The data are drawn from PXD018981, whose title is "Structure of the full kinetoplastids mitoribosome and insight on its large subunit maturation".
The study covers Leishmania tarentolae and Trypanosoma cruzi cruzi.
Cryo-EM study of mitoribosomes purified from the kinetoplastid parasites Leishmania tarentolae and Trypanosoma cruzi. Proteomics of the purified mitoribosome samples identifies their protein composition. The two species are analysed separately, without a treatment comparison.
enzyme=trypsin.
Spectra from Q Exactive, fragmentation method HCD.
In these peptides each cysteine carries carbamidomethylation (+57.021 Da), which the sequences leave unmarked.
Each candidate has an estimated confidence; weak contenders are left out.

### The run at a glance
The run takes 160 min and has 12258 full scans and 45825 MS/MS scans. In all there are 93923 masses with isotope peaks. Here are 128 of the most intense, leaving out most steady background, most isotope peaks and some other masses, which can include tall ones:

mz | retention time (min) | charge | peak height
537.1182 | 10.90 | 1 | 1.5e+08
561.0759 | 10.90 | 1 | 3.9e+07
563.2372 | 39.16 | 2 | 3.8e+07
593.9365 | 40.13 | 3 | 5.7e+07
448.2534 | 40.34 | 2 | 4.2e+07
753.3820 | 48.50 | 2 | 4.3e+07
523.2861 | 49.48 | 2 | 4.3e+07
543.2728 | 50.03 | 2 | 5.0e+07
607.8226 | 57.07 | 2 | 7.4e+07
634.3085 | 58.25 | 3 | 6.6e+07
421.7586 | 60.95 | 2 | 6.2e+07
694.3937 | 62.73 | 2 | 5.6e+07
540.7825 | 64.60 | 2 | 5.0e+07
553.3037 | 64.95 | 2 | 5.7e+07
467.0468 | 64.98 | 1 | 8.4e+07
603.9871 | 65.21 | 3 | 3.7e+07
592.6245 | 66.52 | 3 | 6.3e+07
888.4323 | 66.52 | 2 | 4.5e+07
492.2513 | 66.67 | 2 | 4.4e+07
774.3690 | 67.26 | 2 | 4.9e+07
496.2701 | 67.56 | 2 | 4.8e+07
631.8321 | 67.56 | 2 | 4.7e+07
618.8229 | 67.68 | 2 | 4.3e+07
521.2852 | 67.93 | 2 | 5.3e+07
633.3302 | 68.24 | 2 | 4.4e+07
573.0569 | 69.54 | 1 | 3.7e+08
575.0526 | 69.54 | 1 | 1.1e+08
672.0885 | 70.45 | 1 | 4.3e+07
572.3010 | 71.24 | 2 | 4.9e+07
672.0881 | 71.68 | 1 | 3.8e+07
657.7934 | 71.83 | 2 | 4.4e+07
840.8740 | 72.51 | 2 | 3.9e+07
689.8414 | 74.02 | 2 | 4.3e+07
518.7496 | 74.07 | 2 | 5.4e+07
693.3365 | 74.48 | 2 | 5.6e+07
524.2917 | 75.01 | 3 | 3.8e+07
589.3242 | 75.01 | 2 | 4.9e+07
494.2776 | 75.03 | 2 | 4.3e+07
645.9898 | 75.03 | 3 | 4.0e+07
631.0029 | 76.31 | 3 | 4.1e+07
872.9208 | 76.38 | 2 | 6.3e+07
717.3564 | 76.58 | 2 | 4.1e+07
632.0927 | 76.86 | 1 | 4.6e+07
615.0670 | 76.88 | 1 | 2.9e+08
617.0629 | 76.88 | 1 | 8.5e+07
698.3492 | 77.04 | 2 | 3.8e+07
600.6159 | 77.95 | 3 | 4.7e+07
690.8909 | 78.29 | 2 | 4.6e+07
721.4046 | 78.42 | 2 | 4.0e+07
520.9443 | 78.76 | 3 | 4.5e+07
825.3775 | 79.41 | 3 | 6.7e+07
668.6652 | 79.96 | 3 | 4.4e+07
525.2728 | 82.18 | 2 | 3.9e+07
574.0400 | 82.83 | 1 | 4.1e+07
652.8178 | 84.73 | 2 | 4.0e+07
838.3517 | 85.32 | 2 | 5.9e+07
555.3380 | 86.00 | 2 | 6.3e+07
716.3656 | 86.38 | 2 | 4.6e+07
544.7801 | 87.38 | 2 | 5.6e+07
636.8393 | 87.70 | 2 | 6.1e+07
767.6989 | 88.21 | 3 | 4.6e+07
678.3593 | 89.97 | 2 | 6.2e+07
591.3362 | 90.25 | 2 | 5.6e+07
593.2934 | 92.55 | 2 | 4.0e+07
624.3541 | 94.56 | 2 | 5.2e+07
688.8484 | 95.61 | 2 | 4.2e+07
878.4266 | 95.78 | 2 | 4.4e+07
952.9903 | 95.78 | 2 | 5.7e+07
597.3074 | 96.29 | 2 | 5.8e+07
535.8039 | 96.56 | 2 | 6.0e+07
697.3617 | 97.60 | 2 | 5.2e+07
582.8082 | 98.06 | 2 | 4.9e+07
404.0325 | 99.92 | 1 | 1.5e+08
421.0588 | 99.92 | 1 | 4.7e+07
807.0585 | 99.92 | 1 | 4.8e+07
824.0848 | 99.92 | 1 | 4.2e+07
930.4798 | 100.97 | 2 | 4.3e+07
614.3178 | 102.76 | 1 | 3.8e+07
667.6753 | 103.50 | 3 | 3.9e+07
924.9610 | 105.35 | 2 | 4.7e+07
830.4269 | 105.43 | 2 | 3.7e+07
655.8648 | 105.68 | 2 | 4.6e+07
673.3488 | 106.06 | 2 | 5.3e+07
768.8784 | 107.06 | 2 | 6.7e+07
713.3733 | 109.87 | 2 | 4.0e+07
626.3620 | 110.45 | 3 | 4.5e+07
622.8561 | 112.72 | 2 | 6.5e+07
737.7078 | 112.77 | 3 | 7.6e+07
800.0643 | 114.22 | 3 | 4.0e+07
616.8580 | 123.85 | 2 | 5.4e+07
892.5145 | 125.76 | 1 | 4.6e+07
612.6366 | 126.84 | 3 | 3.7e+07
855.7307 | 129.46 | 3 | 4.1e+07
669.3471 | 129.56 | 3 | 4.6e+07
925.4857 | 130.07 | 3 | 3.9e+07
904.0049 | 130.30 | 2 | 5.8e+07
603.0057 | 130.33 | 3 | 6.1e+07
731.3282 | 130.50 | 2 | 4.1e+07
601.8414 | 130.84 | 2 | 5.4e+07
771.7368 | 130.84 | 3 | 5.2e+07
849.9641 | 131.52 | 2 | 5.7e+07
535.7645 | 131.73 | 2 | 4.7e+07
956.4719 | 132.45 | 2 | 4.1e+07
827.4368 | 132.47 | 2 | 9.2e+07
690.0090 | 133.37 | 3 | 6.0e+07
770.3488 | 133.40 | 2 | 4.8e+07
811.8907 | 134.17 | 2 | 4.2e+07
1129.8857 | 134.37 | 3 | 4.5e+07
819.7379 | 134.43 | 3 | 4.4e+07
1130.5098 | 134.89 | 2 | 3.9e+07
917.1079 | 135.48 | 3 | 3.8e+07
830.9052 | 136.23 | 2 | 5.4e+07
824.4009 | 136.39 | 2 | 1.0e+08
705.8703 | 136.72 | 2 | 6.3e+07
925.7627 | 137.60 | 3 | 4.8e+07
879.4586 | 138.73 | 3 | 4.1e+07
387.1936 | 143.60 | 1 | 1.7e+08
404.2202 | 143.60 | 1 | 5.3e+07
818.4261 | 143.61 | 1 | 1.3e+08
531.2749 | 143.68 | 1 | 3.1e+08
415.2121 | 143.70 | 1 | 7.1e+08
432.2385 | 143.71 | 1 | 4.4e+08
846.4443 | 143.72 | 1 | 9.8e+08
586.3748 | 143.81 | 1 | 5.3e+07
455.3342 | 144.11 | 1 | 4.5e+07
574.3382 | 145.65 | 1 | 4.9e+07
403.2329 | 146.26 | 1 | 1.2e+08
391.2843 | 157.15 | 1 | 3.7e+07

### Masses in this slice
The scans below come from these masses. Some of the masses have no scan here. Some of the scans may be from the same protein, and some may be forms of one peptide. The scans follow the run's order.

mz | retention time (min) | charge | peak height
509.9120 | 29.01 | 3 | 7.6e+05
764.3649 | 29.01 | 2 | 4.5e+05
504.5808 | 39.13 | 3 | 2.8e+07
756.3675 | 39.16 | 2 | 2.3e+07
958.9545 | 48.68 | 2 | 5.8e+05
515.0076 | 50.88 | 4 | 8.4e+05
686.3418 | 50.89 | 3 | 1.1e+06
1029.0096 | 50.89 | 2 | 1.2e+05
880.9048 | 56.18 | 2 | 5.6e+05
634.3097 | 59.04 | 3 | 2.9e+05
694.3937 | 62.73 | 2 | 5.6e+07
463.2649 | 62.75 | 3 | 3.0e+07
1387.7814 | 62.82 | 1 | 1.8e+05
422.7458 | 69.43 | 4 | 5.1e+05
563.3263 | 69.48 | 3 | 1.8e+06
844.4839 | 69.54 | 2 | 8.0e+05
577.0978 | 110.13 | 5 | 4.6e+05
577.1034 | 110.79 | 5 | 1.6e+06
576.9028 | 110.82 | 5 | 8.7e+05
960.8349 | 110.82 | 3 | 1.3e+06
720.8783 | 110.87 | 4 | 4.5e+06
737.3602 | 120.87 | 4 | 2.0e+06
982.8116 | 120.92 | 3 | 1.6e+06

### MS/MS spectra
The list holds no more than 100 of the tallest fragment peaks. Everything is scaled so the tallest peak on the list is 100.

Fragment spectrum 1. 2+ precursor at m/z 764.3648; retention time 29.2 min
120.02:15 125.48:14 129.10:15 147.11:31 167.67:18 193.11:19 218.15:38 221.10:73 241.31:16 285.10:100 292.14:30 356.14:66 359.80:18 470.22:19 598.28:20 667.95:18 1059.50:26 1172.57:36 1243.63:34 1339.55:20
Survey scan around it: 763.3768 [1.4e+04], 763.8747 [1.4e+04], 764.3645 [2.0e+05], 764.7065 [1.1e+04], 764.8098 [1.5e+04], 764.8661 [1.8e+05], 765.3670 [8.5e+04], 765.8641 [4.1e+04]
Annotated peaks:
y1-H2O: 129.10
y1: 147.11
y2: 218.15
b2-CH4SO: 221.10
b2: 285.10
b3-CH4SO: 292.14
b3: 356.14
y10: 1059.50
y11: 1172.57
y12: 1243.63
Candidates:
* M[Oxidation]HALQEQQDAAAAK [90%]
Protein: Uncharacterized protein (LtaPh_3535400, A0A640KU25)

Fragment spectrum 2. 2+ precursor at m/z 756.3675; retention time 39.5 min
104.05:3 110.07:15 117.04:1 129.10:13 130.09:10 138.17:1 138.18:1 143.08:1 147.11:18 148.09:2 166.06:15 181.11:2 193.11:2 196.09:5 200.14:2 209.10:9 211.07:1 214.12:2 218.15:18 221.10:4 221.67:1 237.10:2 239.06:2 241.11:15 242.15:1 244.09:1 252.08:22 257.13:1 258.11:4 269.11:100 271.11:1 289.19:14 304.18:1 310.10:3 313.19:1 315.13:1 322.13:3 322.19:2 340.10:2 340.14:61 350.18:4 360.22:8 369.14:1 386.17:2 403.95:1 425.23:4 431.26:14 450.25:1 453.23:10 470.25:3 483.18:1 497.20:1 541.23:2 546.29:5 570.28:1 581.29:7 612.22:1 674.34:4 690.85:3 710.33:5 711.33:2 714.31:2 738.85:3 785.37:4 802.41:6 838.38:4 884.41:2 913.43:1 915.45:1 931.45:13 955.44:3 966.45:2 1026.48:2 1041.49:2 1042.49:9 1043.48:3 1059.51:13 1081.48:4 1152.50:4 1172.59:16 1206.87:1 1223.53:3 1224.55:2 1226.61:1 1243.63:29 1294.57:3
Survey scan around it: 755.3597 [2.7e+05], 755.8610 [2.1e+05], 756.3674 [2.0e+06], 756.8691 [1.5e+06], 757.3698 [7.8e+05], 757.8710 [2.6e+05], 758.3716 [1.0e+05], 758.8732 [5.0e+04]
Against scan 1, this peptide measures about 15.99 Da lighter. The peaks in common include scan 1's y1, y2, y10, y11 and y12. Moved by the same mass: scan 1's b2 to 269.11, b3 to 340.14.
Annotated peaks:
immonium M: 104.05
immonium H: 110.07
y1-H2O: 129.10
y1-NH3: 130.09
internal AA: 143.08
y1: 147.11
internal HA-CO: 181.11
y2-H2O: 200.14
internal HA: 209.10
internal AAA: 214.12
y2: 218.15
a2: 241.11
internal QD: 244.09
internal QQ: 257.13
internal QE: 258.11
b2: 269.11
y3: 289.19
internal ALQ: 313.19
internal QDA: 315.13
b3-H2O: 322.13
internal HAL: 322.19
b3: 340.14
y4: 360.22
internal QEQ: 386.17
a4: 425.23
y5: 431.26
internal HALQ: 450.25
b4: 453.23
y6: 546.29
b5: 581.29
y7: 674.34
y13²⁺: 690.85
b6: 710.33
y8-NH3: 785.37
y8: 802.41
b7: 838.38
y9-H2O: 913.43
y9: 931.45
b8: 966.45
y10-H2O: 1041.49
y10-NH3: 1042.49
y10: 1059.51
b9: 1081.48
y11: 1172.59
y12: 1243.63
Candidates:
* MHALQEQQDAAAAK [99%]
Protein: Uncharacterized protein (LtaPh_3535400, A0A640KU25)

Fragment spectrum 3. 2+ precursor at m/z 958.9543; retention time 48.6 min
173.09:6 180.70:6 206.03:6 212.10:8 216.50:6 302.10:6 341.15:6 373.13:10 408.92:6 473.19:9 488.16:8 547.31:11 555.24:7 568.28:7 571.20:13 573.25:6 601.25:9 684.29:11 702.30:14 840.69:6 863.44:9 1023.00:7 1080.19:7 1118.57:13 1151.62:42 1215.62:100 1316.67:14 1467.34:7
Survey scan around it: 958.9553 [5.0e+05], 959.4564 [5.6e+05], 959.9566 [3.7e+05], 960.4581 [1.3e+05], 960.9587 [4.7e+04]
Annotated peaks:
internal AT: 173.09
internal DEG: 302.10
b4: 473.19
y4: 547.31
a6: 573.25
b6: 601.25
b7-H2O: 684.29
b7: 702.30
y8: 863.44
y11: 1118.57
y12-CH4SO: 1151.62
y12: 1215.62
y13: 1316.67
Candidates:
* LDDEGATPPSASGATPM[Oxidation]KR [90%]
Protein: Uncharacterized protein (LtaPh_3535400, A0A640KU25)

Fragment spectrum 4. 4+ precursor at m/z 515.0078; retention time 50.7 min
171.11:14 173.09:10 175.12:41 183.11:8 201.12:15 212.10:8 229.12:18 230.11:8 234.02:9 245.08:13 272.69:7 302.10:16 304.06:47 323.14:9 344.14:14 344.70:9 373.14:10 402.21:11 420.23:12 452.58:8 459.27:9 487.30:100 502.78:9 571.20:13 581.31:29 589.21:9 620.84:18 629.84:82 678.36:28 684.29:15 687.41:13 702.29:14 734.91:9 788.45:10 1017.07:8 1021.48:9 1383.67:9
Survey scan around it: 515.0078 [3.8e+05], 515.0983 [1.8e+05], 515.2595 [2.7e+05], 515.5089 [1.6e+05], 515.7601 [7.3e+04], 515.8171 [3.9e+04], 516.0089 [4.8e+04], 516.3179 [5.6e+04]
Annotated peaks:
internal AT: 173.09
y1: 175.12
a2: 201.12
internal GAT-H2O: 212.10
b2: 229.12
internal GAT: 230.11
internal DE: 245.08
internal DEG: 302.10
b3: 344.14
internal DEGA: 373.14
y12³⁺: 420.23
y13³⁺: 452.58
y11²⁺: 581.31
y12-H2O²⁺: 620.84
y12²⁺: 629.84
y13²⁺: 678.36
b7-H2O: 684.29
y5: 687.41
b7: 702.29
y6: 788.45
Candidates:
* LDDEGATPPSASGATPMKRR [90%]
Protein: Uncharacterized protein (LtaPh_3535400, A0A640KU25)

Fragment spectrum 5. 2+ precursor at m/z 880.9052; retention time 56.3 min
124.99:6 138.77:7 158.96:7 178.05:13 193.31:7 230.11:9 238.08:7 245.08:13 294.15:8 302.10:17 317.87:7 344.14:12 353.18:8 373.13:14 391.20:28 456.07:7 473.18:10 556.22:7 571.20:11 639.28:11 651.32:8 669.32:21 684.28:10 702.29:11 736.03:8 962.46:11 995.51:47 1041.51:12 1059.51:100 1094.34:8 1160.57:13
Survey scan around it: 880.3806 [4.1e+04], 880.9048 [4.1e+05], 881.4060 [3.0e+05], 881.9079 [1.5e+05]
Compared with scan 3, the neutral mass is about 156.10 Da lighter. Recurring here: that scan's b4 and b7. Shifted by that mass: that scan's y4 to 391.20 (y3 here), y11 to 962.46 (y10 here), y12 to 1059.51 (y11 here), y13 to 1160.57 (y12 here).
Annotated peaks:
internal GAT: 230.11
internal DE: 245.08
y2: 294.15
internal DEG: 302.10
b3: 344.14
internal PPSA: 353.18
internal DEGA: 373.13
y3: 391.20
b4: 473.18
b7-H2O: 684.28
b7: 702.29
y10: 962.46
y11-CH4SO: 995.51
y11-H2O: 1041.51
y11: 1059.51
y12: 1160.57
Candidates:
* LDDEGATPPSASGATPM[Oxidation]K [90%]
Protein: Uncharacterized protein (LtaPh_3535400, A0A640KU25)

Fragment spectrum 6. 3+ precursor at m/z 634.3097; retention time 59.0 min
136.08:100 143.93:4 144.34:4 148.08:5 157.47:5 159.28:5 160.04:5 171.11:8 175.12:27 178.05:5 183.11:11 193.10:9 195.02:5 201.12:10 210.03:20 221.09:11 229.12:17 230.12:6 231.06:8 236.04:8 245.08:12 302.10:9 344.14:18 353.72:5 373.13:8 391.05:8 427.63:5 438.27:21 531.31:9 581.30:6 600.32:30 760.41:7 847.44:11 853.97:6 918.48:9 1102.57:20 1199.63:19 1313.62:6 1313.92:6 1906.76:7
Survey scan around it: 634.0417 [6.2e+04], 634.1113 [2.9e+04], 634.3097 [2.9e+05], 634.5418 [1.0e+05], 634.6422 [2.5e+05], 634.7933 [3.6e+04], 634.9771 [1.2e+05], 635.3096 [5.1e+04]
Relative to scan 3, this peptide measures about 15.99 Da lighter. Shifted by that mass: scan 3's y4 to 531.31, y8 to 847.44, y11 to 1102.57, y12 to 1199.63.
Annotated peaks:
y1: 175.12
a2: 201.12
b2: 229.12
internal GAT: 230.12
internal DEG: 302.10
b3: 344.14
internal DEGA: 373.13
y4: 531.31
y12²⁺: 600.32
y7: 760.41
y8: 847.44
y9: 918.48
y11: 1102.57
y12: 1199.63
Candidates:
* LDDEGATPPSASGATPMKR [99%]
Protein: Uncharacterized protein (LtaPh_3535400, A0A640KU25)

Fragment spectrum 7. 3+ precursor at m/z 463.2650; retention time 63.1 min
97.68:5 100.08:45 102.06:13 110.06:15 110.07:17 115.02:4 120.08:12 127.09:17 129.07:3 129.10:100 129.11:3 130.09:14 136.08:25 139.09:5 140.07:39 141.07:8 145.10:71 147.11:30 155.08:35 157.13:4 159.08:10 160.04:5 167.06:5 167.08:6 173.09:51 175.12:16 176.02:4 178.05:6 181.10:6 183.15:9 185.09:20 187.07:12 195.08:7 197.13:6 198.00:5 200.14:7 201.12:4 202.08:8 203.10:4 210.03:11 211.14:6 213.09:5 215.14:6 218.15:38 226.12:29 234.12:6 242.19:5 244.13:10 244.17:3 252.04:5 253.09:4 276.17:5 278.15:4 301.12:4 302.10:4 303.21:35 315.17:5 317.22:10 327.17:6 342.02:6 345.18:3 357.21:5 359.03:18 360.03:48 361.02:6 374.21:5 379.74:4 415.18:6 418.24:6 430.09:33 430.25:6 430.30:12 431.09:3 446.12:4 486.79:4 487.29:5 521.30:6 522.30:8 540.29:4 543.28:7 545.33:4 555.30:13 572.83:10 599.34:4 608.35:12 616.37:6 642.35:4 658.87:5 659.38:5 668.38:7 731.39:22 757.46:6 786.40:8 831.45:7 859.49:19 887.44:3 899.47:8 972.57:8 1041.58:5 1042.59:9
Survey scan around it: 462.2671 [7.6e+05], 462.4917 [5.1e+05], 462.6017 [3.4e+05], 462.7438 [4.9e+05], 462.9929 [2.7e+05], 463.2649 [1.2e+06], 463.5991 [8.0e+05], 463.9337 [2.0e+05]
Annotated peaks:
y1-H2O: 129.10
y1-NH3: 130.09
a2: 145.10
y1: 147.11
b2-H2O: 155.08
b2: 173.09
y2-H2O: 200.14
y2-NH3: 201.12
y2: 218.15
b3-H2O: 226.12
b3: 244.13
internal DAD: 302.10
internal KDA: 315.17
y3: 317.22
b4-H2O: 327.17
b4: 345.18
internal LKD: 357.21
internal DADI: 415.18
y8²⁺: 430.25
y4: 430.30
y9²⁺: 486.79
y5: 545.33
y11²⁺: 572.83
y6-NH3: 599.34
y12²⁺: 608.35
y6: 616.37
y13²⁺: 658.87
y7: 731.39
y8: 859.49
y9: 972.57
Candidates:
* ATATALKDADIVAK [99%]
Protein: Uncharacterized protein (LtaPh_3535400, A0A640KU25)

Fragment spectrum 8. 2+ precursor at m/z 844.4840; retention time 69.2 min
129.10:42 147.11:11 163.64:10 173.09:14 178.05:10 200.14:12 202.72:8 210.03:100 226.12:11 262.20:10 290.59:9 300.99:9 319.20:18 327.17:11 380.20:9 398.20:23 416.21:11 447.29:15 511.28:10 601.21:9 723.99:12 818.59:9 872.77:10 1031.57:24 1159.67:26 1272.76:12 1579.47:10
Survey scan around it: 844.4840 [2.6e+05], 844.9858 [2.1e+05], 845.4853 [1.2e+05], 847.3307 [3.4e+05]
Compared with scan 7, this peptide measures about 300.18 Da heavier. Shared peaks include scan 7's b2 and y1. Moved by the same mass: that scan's y7 to 1031.57 (y10 here), y8 to 1159.67 (y11 here), y9 to 1272.76 (y12 here).
Annotated peaks:
y1-H2O: 129.10
y1: 147.11
b2: 173.09
internal AK: 200.14
b3-H2O: 226.12
y3: 319.20
b4-H2O: 327.17
b5-H2O: 398.20
b5: 416.21
y4: 447.29
y10: 1031.57
y11: 1159.67
y12: 1272.76
Candidates:
* ATATALKDADIVAKATK [90%]
Protein: Uncharacterized protein (LtaPh_3535400, A0A640KU25)

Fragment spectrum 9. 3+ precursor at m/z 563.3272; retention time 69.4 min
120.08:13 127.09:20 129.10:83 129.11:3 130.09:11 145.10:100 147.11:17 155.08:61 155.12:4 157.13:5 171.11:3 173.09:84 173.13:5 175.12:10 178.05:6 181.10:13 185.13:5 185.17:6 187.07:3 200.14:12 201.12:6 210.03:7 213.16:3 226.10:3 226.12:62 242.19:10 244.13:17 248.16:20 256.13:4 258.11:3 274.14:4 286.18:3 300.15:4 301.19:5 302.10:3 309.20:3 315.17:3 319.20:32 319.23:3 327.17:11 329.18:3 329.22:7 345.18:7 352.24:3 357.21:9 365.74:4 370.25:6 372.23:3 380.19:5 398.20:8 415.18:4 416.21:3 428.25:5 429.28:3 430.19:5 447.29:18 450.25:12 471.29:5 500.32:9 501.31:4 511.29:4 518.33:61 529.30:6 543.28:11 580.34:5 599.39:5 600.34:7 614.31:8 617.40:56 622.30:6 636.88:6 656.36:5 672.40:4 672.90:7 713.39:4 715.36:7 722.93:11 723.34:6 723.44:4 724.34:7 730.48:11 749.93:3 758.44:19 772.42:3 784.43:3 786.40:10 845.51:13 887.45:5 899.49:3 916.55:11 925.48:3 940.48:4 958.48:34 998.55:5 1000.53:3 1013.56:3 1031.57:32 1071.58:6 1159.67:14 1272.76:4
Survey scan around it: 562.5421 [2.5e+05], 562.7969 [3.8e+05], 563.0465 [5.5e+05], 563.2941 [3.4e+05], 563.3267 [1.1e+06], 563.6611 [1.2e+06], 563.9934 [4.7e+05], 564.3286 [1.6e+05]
Same neutral mass as scan 8, in a different charge state and at about the same time. Recurring here: that scan's b2, b5, y1, y3, y4, y10, y11 and y12.
Annotated peaks:
y1-H2O: 129.10
y1-NH3: 130.09
a2: 145.10
y1: 147.11
b2-H2O: 155.08
internal AL-CO: 157.13
internal VA: 171.11
b2: 173.09
internal AL: 185.13
internal IV-CO: 185.17
internal DA: 187.07
internal AK: 200.14
internal IV: 213.16
b3-H2O: 226.12
internal LK: 242.19
b3: 244.13
y2: 248.16
internal TAT-H2O: 256.13
internal TAT: 274.14
internal TAL: 286.18
internal ADI: 300.15
y3-H2O: 301.19
internal DAD: 302.10
y6²⁺: 309.20
internal KDA: 315.17
y3: 319.20
b4-H2O: 327.17
b4: 345.18
internal LKD: 357.21
y7²⁺: 365.74
internal VAKA: 370.25
internal AKAT: 372.23
b5-H2O: 398.20
internal DADI: 415.18
b5: 416.21
internal ALKD: 428.25
y4-H2O: 429.28
internal KDAD: 430.19
y4: 447.29
y5-H2O: 500.32
b6-H2O: 511.29
y5: 518.33
b6: 529.30
y11²⁺: 580.34
y6-H2O: 599.39
y6: 617.40
y12²⁺: 636.88
y13²⁺: 672.40
y14²⁺: 722.93
y7: 730.48
y15-NH3²⁺: 749.93
y15²⁺: 758.44
b8: 772.42
y8: 845.51
y9: 916.55
b10-H2O: 940.48
b10: 958.48
y10-H2O: 1013.56
y10: 1031.57
b11: 1071.58
y11: 1159.67
y12: 1272.76
Candidates:
* ATATALKDADIVAKATK [99%]
Protein: Uncharacterized protein (LtaPh_3535400, A0A640KU25)

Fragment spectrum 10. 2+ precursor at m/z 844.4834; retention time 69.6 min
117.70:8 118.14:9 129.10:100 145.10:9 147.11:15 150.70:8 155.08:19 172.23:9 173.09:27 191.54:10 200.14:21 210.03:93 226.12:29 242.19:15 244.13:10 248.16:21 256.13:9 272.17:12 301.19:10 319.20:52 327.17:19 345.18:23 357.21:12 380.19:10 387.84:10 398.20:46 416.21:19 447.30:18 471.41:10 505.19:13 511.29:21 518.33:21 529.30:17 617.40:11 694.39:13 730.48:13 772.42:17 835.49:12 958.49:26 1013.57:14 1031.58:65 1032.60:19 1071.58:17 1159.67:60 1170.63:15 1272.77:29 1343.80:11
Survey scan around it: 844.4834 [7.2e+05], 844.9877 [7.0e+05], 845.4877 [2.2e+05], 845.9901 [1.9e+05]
Same precursor as scan 8 and at about the same time. Shared peaks include scan 8's b2, b5, y1, y3, y4, y10, y11 and y12.
Annotated peaks:
y1-H2O: 129.10
a2: 145.10
y1: 147.11
b2-H2O: 155.08
b2: 173.09
internal AK: 200.14
b3-H2O: 226.12
internal LK: 242.19
b3: 244.13
y2: 248.16
y3-H2O: 301.19
y3: 319.20
b4-H2O: 327.17
b4: 345.18
internal LKD: 357.21
b5-H2O: 398.20
b5: 416.21
y4: 447.30
b6-H2O: 511.29
y5: 518.33
b6: 529.30
y6: 617.40
y7: 730.48
b8: 772.42
parent-H2O²⁺: 835.49
b10: 958.49
y10-H2O: 1013.57
y10: 1031.58
b11: 1071.58
y11: 1159.67
b12: 1170.63
y12: 1272.77
y13: 1343.80
Candidates:
* ATATALKDADIVAKATK [99%]
Protein: Uncharacterized protein (LtaPh_3535400, A0A640KU25)

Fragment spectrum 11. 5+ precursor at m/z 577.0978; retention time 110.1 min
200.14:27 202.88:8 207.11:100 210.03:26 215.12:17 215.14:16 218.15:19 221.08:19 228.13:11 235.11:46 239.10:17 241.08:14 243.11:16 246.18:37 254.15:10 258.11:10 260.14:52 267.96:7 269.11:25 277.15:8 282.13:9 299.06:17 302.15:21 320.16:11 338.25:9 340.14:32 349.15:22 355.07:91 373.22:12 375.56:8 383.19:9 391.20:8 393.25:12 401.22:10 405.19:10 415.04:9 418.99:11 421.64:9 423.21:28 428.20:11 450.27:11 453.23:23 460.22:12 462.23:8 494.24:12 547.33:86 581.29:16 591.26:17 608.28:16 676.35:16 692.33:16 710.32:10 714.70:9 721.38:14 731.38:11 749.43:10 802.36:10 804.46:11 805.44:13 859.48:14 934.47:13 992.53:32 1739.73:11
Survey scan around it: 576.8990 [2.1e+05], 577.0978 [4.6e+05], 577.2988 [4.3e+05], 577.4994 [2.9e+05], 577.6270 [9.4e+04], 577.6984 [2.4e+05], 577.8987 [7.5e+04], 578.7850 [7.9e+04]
Annotated peaks:
y2-H2O: 200.14
y2: 218.15
b2: 269.11
b3: 340.14
b4: 453.23
b5: 581.29
b6-H2O: 692.33
b6: 710.32
y7: 731.38
y15-H2O²⁺: 749.43
y8: 859.48
Candidates:
* MHALQEQQ[Deamidated]DAAAAKATATALKDADIVAK [40%]
* MHALQEQ[Deamidated]QDAAAAKATATALKDADIVAK [35%]
* MHALQEQQDAAAAKATATALKDADIVAK as its M+1 isotope [15%]
Either deamidation, or the instrument picked a heavier isotope.
Protein: Uncharacterized protein (LtaPh_3535400, A0A640KU25)

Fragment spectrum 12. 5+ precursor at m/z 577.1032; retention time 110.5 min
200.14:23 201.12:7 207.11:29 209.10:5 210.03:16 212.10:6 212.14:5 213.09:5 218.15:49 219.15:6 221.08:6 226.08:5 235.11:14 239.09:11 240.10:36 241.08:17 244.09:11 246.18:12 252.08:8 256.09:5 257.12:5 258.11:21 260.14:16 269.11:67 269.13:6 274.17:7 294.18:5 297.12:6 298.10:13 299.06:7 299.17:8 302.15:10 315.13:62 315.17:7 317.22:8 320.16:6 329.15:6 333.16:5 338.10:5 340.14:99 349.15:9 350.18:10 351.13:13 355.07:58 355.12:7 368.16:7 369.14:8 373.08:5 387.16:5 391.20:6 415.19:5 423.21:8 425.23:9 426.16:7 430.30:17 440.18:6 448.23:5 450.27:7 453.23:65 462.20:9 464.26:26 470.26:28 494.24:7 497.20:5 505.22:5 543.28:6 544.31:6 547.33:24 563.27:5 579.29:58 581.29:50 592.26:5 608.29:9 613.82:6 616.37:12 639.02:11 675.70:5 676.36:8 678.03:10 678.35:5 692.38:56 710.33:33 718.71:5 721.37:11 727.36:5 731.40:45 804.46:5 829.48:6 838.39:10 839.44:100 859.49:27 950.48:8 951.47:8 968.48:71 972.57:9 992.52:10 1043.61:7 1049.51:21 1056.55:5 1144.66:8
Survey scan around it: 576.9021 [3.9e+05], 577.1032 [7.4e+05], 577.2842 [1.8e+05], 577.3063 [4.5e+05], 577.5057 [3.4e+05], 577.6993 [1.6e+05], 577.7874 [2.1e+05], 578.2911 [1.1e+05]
Annotated peaks:
y2-H2O: 200.14
y2-NH3: 201.12
y2: 218.15
y2 13C: 219.15
internal DAA: 258.11
b2: 269.11
internal QDA: 315.13
internal KDA: 315.17
y3: 317.22
internal DAAA: 329.15
b3: 340.14
internal DADI: 415.19
a4: 425.23
y4: 430.30
b4: 453.23
b5-H2O: 563.27
b5: 581.29
y6: 616.37
y20³⁺: 639.02
b6: 710.33
y7: 731.40
y17²⁺: 829.48
b7: 838.39
y8: 859.49
y9: 972.57
y10: 1043.61
y11: 1144.66
Candidates:
* MHALQEQQDAAAAKATATALKDADIVAK as its M+1 isotope [98%]
Protein: Uncharacterized protein (LtaPh_3535400, A0A640KU25)

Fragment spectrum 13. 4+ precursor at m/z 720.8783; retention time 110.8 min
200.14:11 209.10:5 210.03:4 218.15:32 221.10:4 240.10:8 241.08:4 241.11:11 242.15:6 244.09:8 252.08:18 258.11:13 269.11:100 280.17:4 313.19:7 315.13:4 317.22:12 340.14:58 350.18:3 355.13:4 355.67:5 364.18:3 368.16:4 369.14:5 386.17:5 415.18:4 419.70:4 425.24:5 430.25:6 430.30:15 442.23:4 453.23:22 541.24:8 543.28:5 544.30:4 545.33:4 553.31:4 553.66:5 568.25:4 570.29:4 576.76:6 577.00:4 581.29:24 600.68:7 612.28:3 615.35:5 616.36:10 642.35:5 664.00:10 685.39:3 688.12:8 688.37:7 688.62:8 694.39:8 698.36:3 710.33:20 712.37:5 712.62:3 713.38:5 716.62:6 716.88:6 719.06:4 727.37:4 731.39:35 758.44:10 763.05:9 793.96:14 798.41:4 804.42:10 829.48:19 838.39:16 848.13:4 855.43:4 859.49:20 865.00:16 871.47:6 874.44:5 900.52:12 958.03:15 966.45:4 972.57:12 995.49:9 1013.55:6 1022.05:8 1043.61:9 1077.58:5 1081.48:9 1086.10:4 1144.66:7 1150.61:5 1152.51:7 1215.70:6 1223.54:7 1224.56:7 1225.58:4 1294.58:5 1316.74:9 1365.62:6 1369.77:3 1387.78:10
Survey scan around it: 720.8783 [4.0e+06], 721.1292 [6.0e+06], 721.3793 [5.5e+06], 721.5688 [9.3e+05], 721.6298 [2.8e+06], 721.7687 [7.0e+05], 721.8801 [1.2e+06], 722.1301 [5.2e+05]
Relative to scan 2, the neutral mass is about 1368.76 Da heavier. Shared peaks include scan 2's b3, b4, b5, b6, b7, b8, b9 and y2.
Annotated peaks:
y2-H2O: 200.14
internal HA: 209.10
y2: 218.15
internal QE-H2O: 240.10
a2: 241.11
internal LQ: 242.15
internal QD: 244.09
internal QE: 258.11
b2: 269.11
internal ALQ: 313.19
internal QDA: 315.13
y3: 317.22
b3: 340.14
b6²⁺: 355.67
internal QEQ-H2O: 368.16
internal QEQ: 386.17
internal DADI: 415.18
b7²⁺: 419.70
y8²⁺: 430.25
y4: 430.30
internal ALQE: 442.23
b4: 453.23
b9²⁺: 541.24
y5: 545.33
b10-NH3²⁺: 568.25
b10²⁺: 576.76
y18³⁺: 577.00
b5: 581.29
y19³⁺: 600.68
b11²⁺: 612.28
y6: 616.36
y14-H2O²⁺: 685.39
y27⁴⁺: 688.12
y27⁴⁺ 13C: 688.37
y27⁴⁺ 13C2: 688.62
y14²⁺: 694.39
b6: 710.33
y7-H2O: 713.38
parent-NH3⁴⁺: 716.62
parent-NH3⁴⁺ 13C: 716.88
y7: 731.39
y15²⁺: 758.44
y16²⁺: 793.96
y17²⁺: 829.48
b7: 838.39
b25³⁺: 855.43
y8: 859.49
y18²⁺: 865.00
y26³⁺: 871.47
y19²⁺: 900.52
y20²⁺: 958.03
b8: 966.45
y9: 972.57
y21-NH3²⁺: 1013.55
y21²⁺: 1022.05
y10: 1043.61
y22-NH3²⁺: 1077.58
b9: 1081.48
y22²⁺: 1086.10
y11: 1144.66
y23²⁺: 1150.61
b10: 1152.51
y12: 1215.70
b12: 1294.58
y13: 1316.74
b13: 1365.62
y14-H2O: 1369.77
y14: 1387.78
Candidates:
* MHALQEQQDAAAAKATATALKDADIVAK [99%]
Protein: Uncharacterized protein (LtaPh_3535400, A0A640KU25)

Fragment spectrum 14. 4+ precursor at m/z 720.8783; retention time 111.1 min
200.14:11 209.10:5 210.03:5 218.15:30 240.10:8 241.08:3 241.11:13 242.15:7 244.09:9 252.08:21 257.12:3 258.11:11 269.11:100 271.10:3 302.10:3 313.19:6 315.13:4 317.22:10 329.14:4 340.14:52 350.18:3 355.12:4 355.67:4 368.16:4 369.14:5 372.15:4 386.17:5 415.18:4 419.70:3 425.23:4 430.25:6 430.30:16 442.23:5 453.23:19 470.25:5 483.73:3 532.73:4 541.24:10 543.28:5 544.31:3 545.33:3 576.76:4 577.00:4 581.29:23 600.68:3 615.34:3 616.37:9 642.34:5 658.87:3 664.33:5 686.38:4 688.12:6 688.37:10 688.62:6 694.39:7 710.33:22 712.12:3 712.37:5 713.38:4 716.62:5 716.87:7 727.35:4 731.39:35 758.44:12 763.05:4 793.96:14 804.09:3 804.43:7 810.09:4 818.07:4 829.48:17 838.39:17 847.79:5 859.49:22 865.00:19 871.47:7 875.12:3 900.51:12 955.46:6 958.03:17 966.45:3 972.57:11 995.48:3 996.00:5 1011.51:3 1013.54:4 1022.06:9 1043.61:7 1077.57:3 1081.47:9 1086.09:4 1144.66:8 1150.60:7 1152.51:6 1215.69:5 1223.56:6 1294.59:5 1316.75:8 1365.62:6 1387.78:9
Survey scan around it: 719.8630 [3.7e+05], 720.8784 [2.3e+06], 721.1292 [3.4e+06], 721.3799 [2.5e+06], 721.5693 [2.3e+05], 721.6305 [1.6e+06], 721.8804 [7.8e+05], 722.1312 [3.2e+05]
Same precursor as scan 13 and at about the same time. Recurring here: scan 13's y19²⁺, y19³⁺, y20²⁺, y21²⁺, y22²⁺, y23²⁺, y26³⁺ and y27⁴⁺.
Annotated peaks:
y2-H2O: 200.14
internal HA: 209.10
y2: 218.15
internal QE-H2O: 240.10
a2: 241.11
internal LQ: 242.15
internal QD: 244.09
internal QQ: 257.12
internal QE: 258.11
b2: 269.11
internal DAD: 302.10
internal ALQ: 313.19
internal QDA: 315.13
y3: 317.22
internal DAAA: 329.14
b3: 340.14
b6²⁺: 355.67
internal QEQ-H2O: 368.16
internal QQD: 372.15
internal QEQ: 386.17
internal DADI: 415.18
b7²⁺: 419.70
a4: 425.23
y8²⁺: 430.25
y4: 430.30
internal ALQE: 442.23
b4: 453.23
b8²⁺: 483.73
b9-NH3²⁺: 532.73
b9²⁺: 541.24
y5: 545.33
b10²⁺: 576.76
y18³⁺: 577.00
b5: 581.29
y19³⁺: 600.68
y6: 616.37
y13²⁺: 658.87
y27⁴⁺: 688.12
y27⁴⁺ 13C: 688.37
y27⁴⁺ 13C2: 688.62
y14²⁺: 694.39
b6: 710.33
y7-H2O: 713.38
parent-NH3⁴⁺: 716.62
parent-NH3⁴⁺ 13C: 716.87
y7: 731.39
y15²⁺: 758.44
y16²⁺: 793.96
y24³⁺: 810.09
y17²⁺: 829.48
b7: 838.39
y25³⁺: 847.79
y8: 859.49
y18²⁺: 865.00
y26³⁺: 871.47
y19²⁺: 900.51
y20²⁺: 958.03
b8: 966.45
y9: 972.57
b20²⁺: 1011.51
y21-NH3²⁺: 1013.54
y21²⁺: 1022.06
y10: 1043.61
y22-NH3²⁺: 1077.57
b9: 1081.47
y22²⁺: 1086.09
y11: 1144.66
y23²⁺: 1150.60
b10: 1152.51
y12: 1215.69
b11: 1223.56
b12: 1294.59
y13: 1316.75
b13: 1365.62
y14: 1387.78
Candidates:
* MHALQEQQDAAAAKATATALKDADIVAK [99%]
Protein: Uncharacterized protein (LtaPh_3535400, A0A640KU25)

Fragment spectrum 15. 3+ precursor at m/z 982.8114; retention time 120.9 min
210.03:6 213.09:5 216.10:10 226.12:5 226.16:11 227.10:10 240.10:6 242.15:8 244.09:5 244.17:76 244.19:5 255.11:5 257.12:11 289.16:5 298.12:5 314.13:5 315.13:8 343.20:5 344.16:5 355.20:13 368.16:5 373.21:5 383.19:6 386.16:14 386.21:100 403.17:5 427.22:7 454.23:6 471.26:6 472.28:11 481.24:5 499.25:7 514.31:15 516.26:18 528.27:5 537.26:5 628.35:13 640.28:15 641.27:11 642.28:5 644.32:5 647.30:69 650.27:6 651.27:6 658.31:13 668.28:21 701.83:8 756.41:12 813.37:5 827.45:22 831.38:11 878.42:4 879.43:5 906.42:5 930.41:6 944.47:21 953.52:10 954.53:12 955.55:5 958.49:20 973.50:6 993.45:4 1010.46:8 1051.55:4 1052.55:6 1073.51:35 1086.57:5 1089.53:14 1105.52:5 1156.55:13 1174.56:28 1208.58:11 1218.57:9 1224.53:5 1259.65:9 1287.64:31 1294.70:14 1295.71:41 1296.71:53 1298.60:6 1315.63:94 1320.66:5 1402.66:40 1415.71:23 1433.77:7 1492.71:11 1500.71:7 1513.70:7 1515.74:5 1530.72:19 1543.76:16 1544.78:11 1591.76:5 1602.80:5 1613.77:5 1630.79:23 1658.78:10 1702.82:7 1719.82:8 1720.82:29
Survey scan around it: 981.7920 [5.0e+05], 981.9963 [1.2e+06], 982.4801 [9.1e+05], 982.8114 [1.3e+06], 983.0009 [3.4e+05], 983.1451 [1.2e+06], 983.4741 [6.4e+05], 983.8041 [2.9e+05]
Annotated peaks:
internal QS: 216.10
internal KP: 226.16
internal PE: 227.10
internal LQ: 242.15
b2-NH3: 255.11
internal QQ: 257.12
y3: 289.16
internal SPE: 314.13
internal TLQ: 343.20
internal QQS: 344.16
y4: 386.21
b3: 403.17
internal PSLE: 427.22
internal TLQQ: 471.26
y5: 514.31
b4: 516.26
internal PSLET: 528.27
b9²⁺: 537.26
y6: 628.35
b11²⁺: 644.32
b5: 647.30
y12²⁺: 658.31
y13²⁺: 701.83
y7: 756.41
b7-H2O: 813.37
y8: 827.45
b7: 831.38
b8: 944.47
y9: 958.49
b9: 1073.51
y10: 1089.53
b10-H2O: 1156.55
b10: 1174.56
y11: 1218.57
a11: 1259.65
b11: 1287.64
y12-NH3: 1298.60
y12: 1315.63
y13: 1402.66
b12: 1415.71
y14-NH3: 1513.70
y14: 1530.72
b13: 1543.76
a14: 1602.80
b14-NH3: 1613.77
b14: 1630.79
y15: 1658.78
Candidates:
* DRMIMPSLETLQQSPEMMAQNKPGGR as its M+1 isotope [99%]
Protein: Uncharacterized protein (LtaPh_3535400, A0A640KU25)

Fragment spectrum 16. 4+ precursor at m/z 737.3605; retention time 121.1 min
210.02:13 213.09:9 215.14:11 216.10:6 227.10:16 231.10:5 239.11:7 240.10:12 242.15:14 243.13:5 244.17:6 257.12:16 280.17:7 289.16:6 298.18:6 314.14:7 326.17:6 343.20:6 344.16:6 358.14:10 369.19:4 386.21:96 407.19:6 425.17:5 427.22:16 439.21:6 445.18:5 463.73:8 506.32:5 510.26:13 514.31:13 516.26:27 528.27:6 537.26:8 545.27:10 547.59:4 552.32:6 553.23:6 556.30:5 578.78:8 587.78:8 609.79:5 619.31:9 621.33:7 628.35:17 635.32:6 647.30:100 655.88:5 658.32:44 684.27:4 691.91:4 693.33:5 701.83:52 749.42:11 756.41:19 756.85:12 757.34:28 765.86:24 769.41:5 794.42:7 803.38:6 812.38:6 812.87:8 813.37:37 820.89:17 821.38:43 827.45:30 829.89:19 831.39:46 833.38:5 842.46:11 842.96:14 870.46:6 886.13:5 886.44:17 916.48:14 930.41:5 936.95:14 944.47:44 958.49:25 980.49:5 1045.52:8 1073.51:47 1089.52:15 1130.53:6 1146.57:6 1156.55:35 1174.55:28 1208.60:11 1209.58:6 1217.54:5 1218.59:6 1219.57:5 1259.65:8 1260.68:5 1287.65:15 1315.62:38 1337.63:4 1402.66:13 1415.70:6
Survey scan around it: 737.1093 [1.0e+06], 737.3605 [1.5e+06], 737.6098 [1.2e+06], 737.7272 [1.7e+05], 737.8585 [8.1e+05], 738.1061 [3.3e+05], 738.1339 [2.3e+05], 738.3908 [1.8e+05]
Annotated peaks:
internal ET-H2O: 213.09
internal TL: 215.14
internal QS: 216.10
internal PE: 227.10
internal ET: 231.10
internal LQ: 242.15
internal LE: 243.13
internal QQ: 257.12
internal PSL-H2O: 280.17
y3: 289.16
internal PSL: 298.18
internal SPE: 314.14
internal TLQ: 343.20
internal QQS: 344.16
internal PEM: 358.14
y4-NH3: 369.19
y4: 386.21
b7-H2O²⁺: 407.19
internal PSLE: 427.22
y12³⁺: 439.21
internal SPEM: 445.18
b8-H2O²⁺: 463.73
y5: 514.31
b4: 516.26
internal PSLET: 528.27
b9²⁺: 537.26
y10²⁺: 545.27
b10-H2O²⁺: 578.78
b10²⁺: 587.78
y11²⁺: 609.79
a5: 619.31
y6: 628.35
b11-H2O²⁺: 635.32
b5: 647.30
y12²⁺: 658.32
y13²⁺: 701.83
y7: 756.41
y14-H2O²⁺: 756.85
y14-NH3²⁺: 757.34
y14²⁺: 765.86
b7-H2O: 813.37
y15-H2O²⁺: 820.89
y15-NH3²⁺: 821.38
y8: 827.45
y15²⁺: 829.89
b7: 831.39
a8: 916.48
y17²⁺: 936.95
b8: 944.47
y9: 958.49
a9: 1045.52
b9: 1073.51
y10: 1089.52
b10-H2O: 1156.55
b10: 1174.55
a11: 1259.65
b11: 1287.65
y12: 1315.62
y13: 1402.66
b12: 1415.70
Candidates:
* DRMIMPSLETLQQSPEMMAQNKPGGR as its M+1 isotope [99%]
Protein: Uncharacterized protein (LtaPh_3535400, A0A640KU25)

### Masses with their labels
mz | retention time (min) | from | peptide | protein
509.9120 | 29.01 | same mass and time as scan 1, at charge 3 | M[Oxidation]HALQEQQDAAAAK | Uncharacterized protein (A0A640KU25)
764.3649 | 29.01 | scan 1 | M[Oxidation]HALQEQQDAAAAK | Uncharacterized protein (A0A640KU25)
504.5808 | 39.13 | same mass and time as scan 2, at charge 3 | MHALQEQQDAAAAK | Uncharacterized protein (A0A640KU25)
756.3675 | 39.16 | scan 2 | MHALQEQQDAAAAK | Uncharacterized protein (A0A640KU25)
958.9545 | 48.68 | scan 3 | LDDEGATPPSASGATPM[Oxidation]KR | Uncharacterized protein (A0A640KU25)
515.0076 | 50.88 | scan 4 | LDDEGATPPSASGATPMKRR | Uncharacterized protein (A0A640KU25)
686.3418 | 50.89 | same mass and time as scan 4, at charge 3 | LDDEGATPPSASGATPMKRR | Uncharacterized protein (A0A640KU25)
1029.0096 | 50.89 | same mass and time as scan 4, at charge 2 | LDDEGATPPSASGATPMKRR | Uncharacterized protein (A0A640KU25)
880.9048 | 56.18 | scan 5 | LDDEGATPPSASGATPM[Oxidation]K | Uncharacterized protein (A0A640KU25)
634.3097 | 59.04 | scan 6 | LDDEGATPPSASGATPMKR | Uncharacterized protein (A0A640KU25)
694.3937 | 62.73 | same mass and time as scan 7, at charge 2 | ATATALKDADIVAK | Uncharacterized protein (A0A640KU25)
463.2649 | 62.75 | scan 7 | ATATALKDADIVAK | Uncharacterized protein (A0A640KU25)
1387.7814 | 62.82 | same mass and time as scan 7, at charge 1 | ATATALKDADIVAK | Uncharacterized protein (A0A640KU25)
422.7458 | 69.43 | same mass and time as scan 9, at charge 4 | ATATALKDADIVAKATK | Uncharacterized protein (A0A640KU25)
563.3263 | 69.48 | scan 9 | ATATALKDADIVAKATK | Uncharacterized protein (A0A640KU25)
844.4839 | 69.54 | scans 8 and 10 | ATATALKDADIVAKATK | Uncharacterized protein (A0A640KU25)
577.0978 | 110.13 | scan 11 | MHALQEQQ[Deamidated]DAAAAKATATALKDADIVAK (uncertain) | Uncharacterized protein (A0A640KU25)
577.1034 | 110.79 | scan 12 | MHALQEQQDAAAAKATATALKDADIVAK as its M+1 isotope | Uncharacterized protein (A0A640KU25)
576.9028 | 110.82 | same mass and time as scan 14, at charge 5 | MHALQEQQDAAAAKATATALKDADIVAK | Uncharacterized protein (A0A640KU25)
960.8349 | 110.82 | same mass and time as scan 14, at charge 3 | MHALQEQQDAAAAKATATALKDADIVAK | Uncharacterized protein (A0A640KU25)
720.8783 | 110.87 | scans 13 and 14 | MHALQEQQDAAAAKATATALKDADIVAK | Uncharacterized protein (A0A640KU25)
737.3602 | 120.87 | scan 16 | DRMIMPSLETLQQSPEMMAQNKPGGR as its M+1 isotope | Uncharacterized protein (A0A640KU25)
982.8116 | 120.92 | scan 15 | DRMIMPSLETLQQSPEMMAQNKPGGR as its M+1 isotope | Uncharacterized protein (A0A640KU25)

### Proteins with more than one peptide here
- Scans 1, 2, 3, 4, 5, 6, 7, 8, 9, 10, 11, 12, 13, 14, 15 and 16: 8 peptides of Uncharacterized protein (LtaPh_3535400, A0A640KU25). These scans cover residues 306-325, 332-362 and 375-400 of its 440 residues.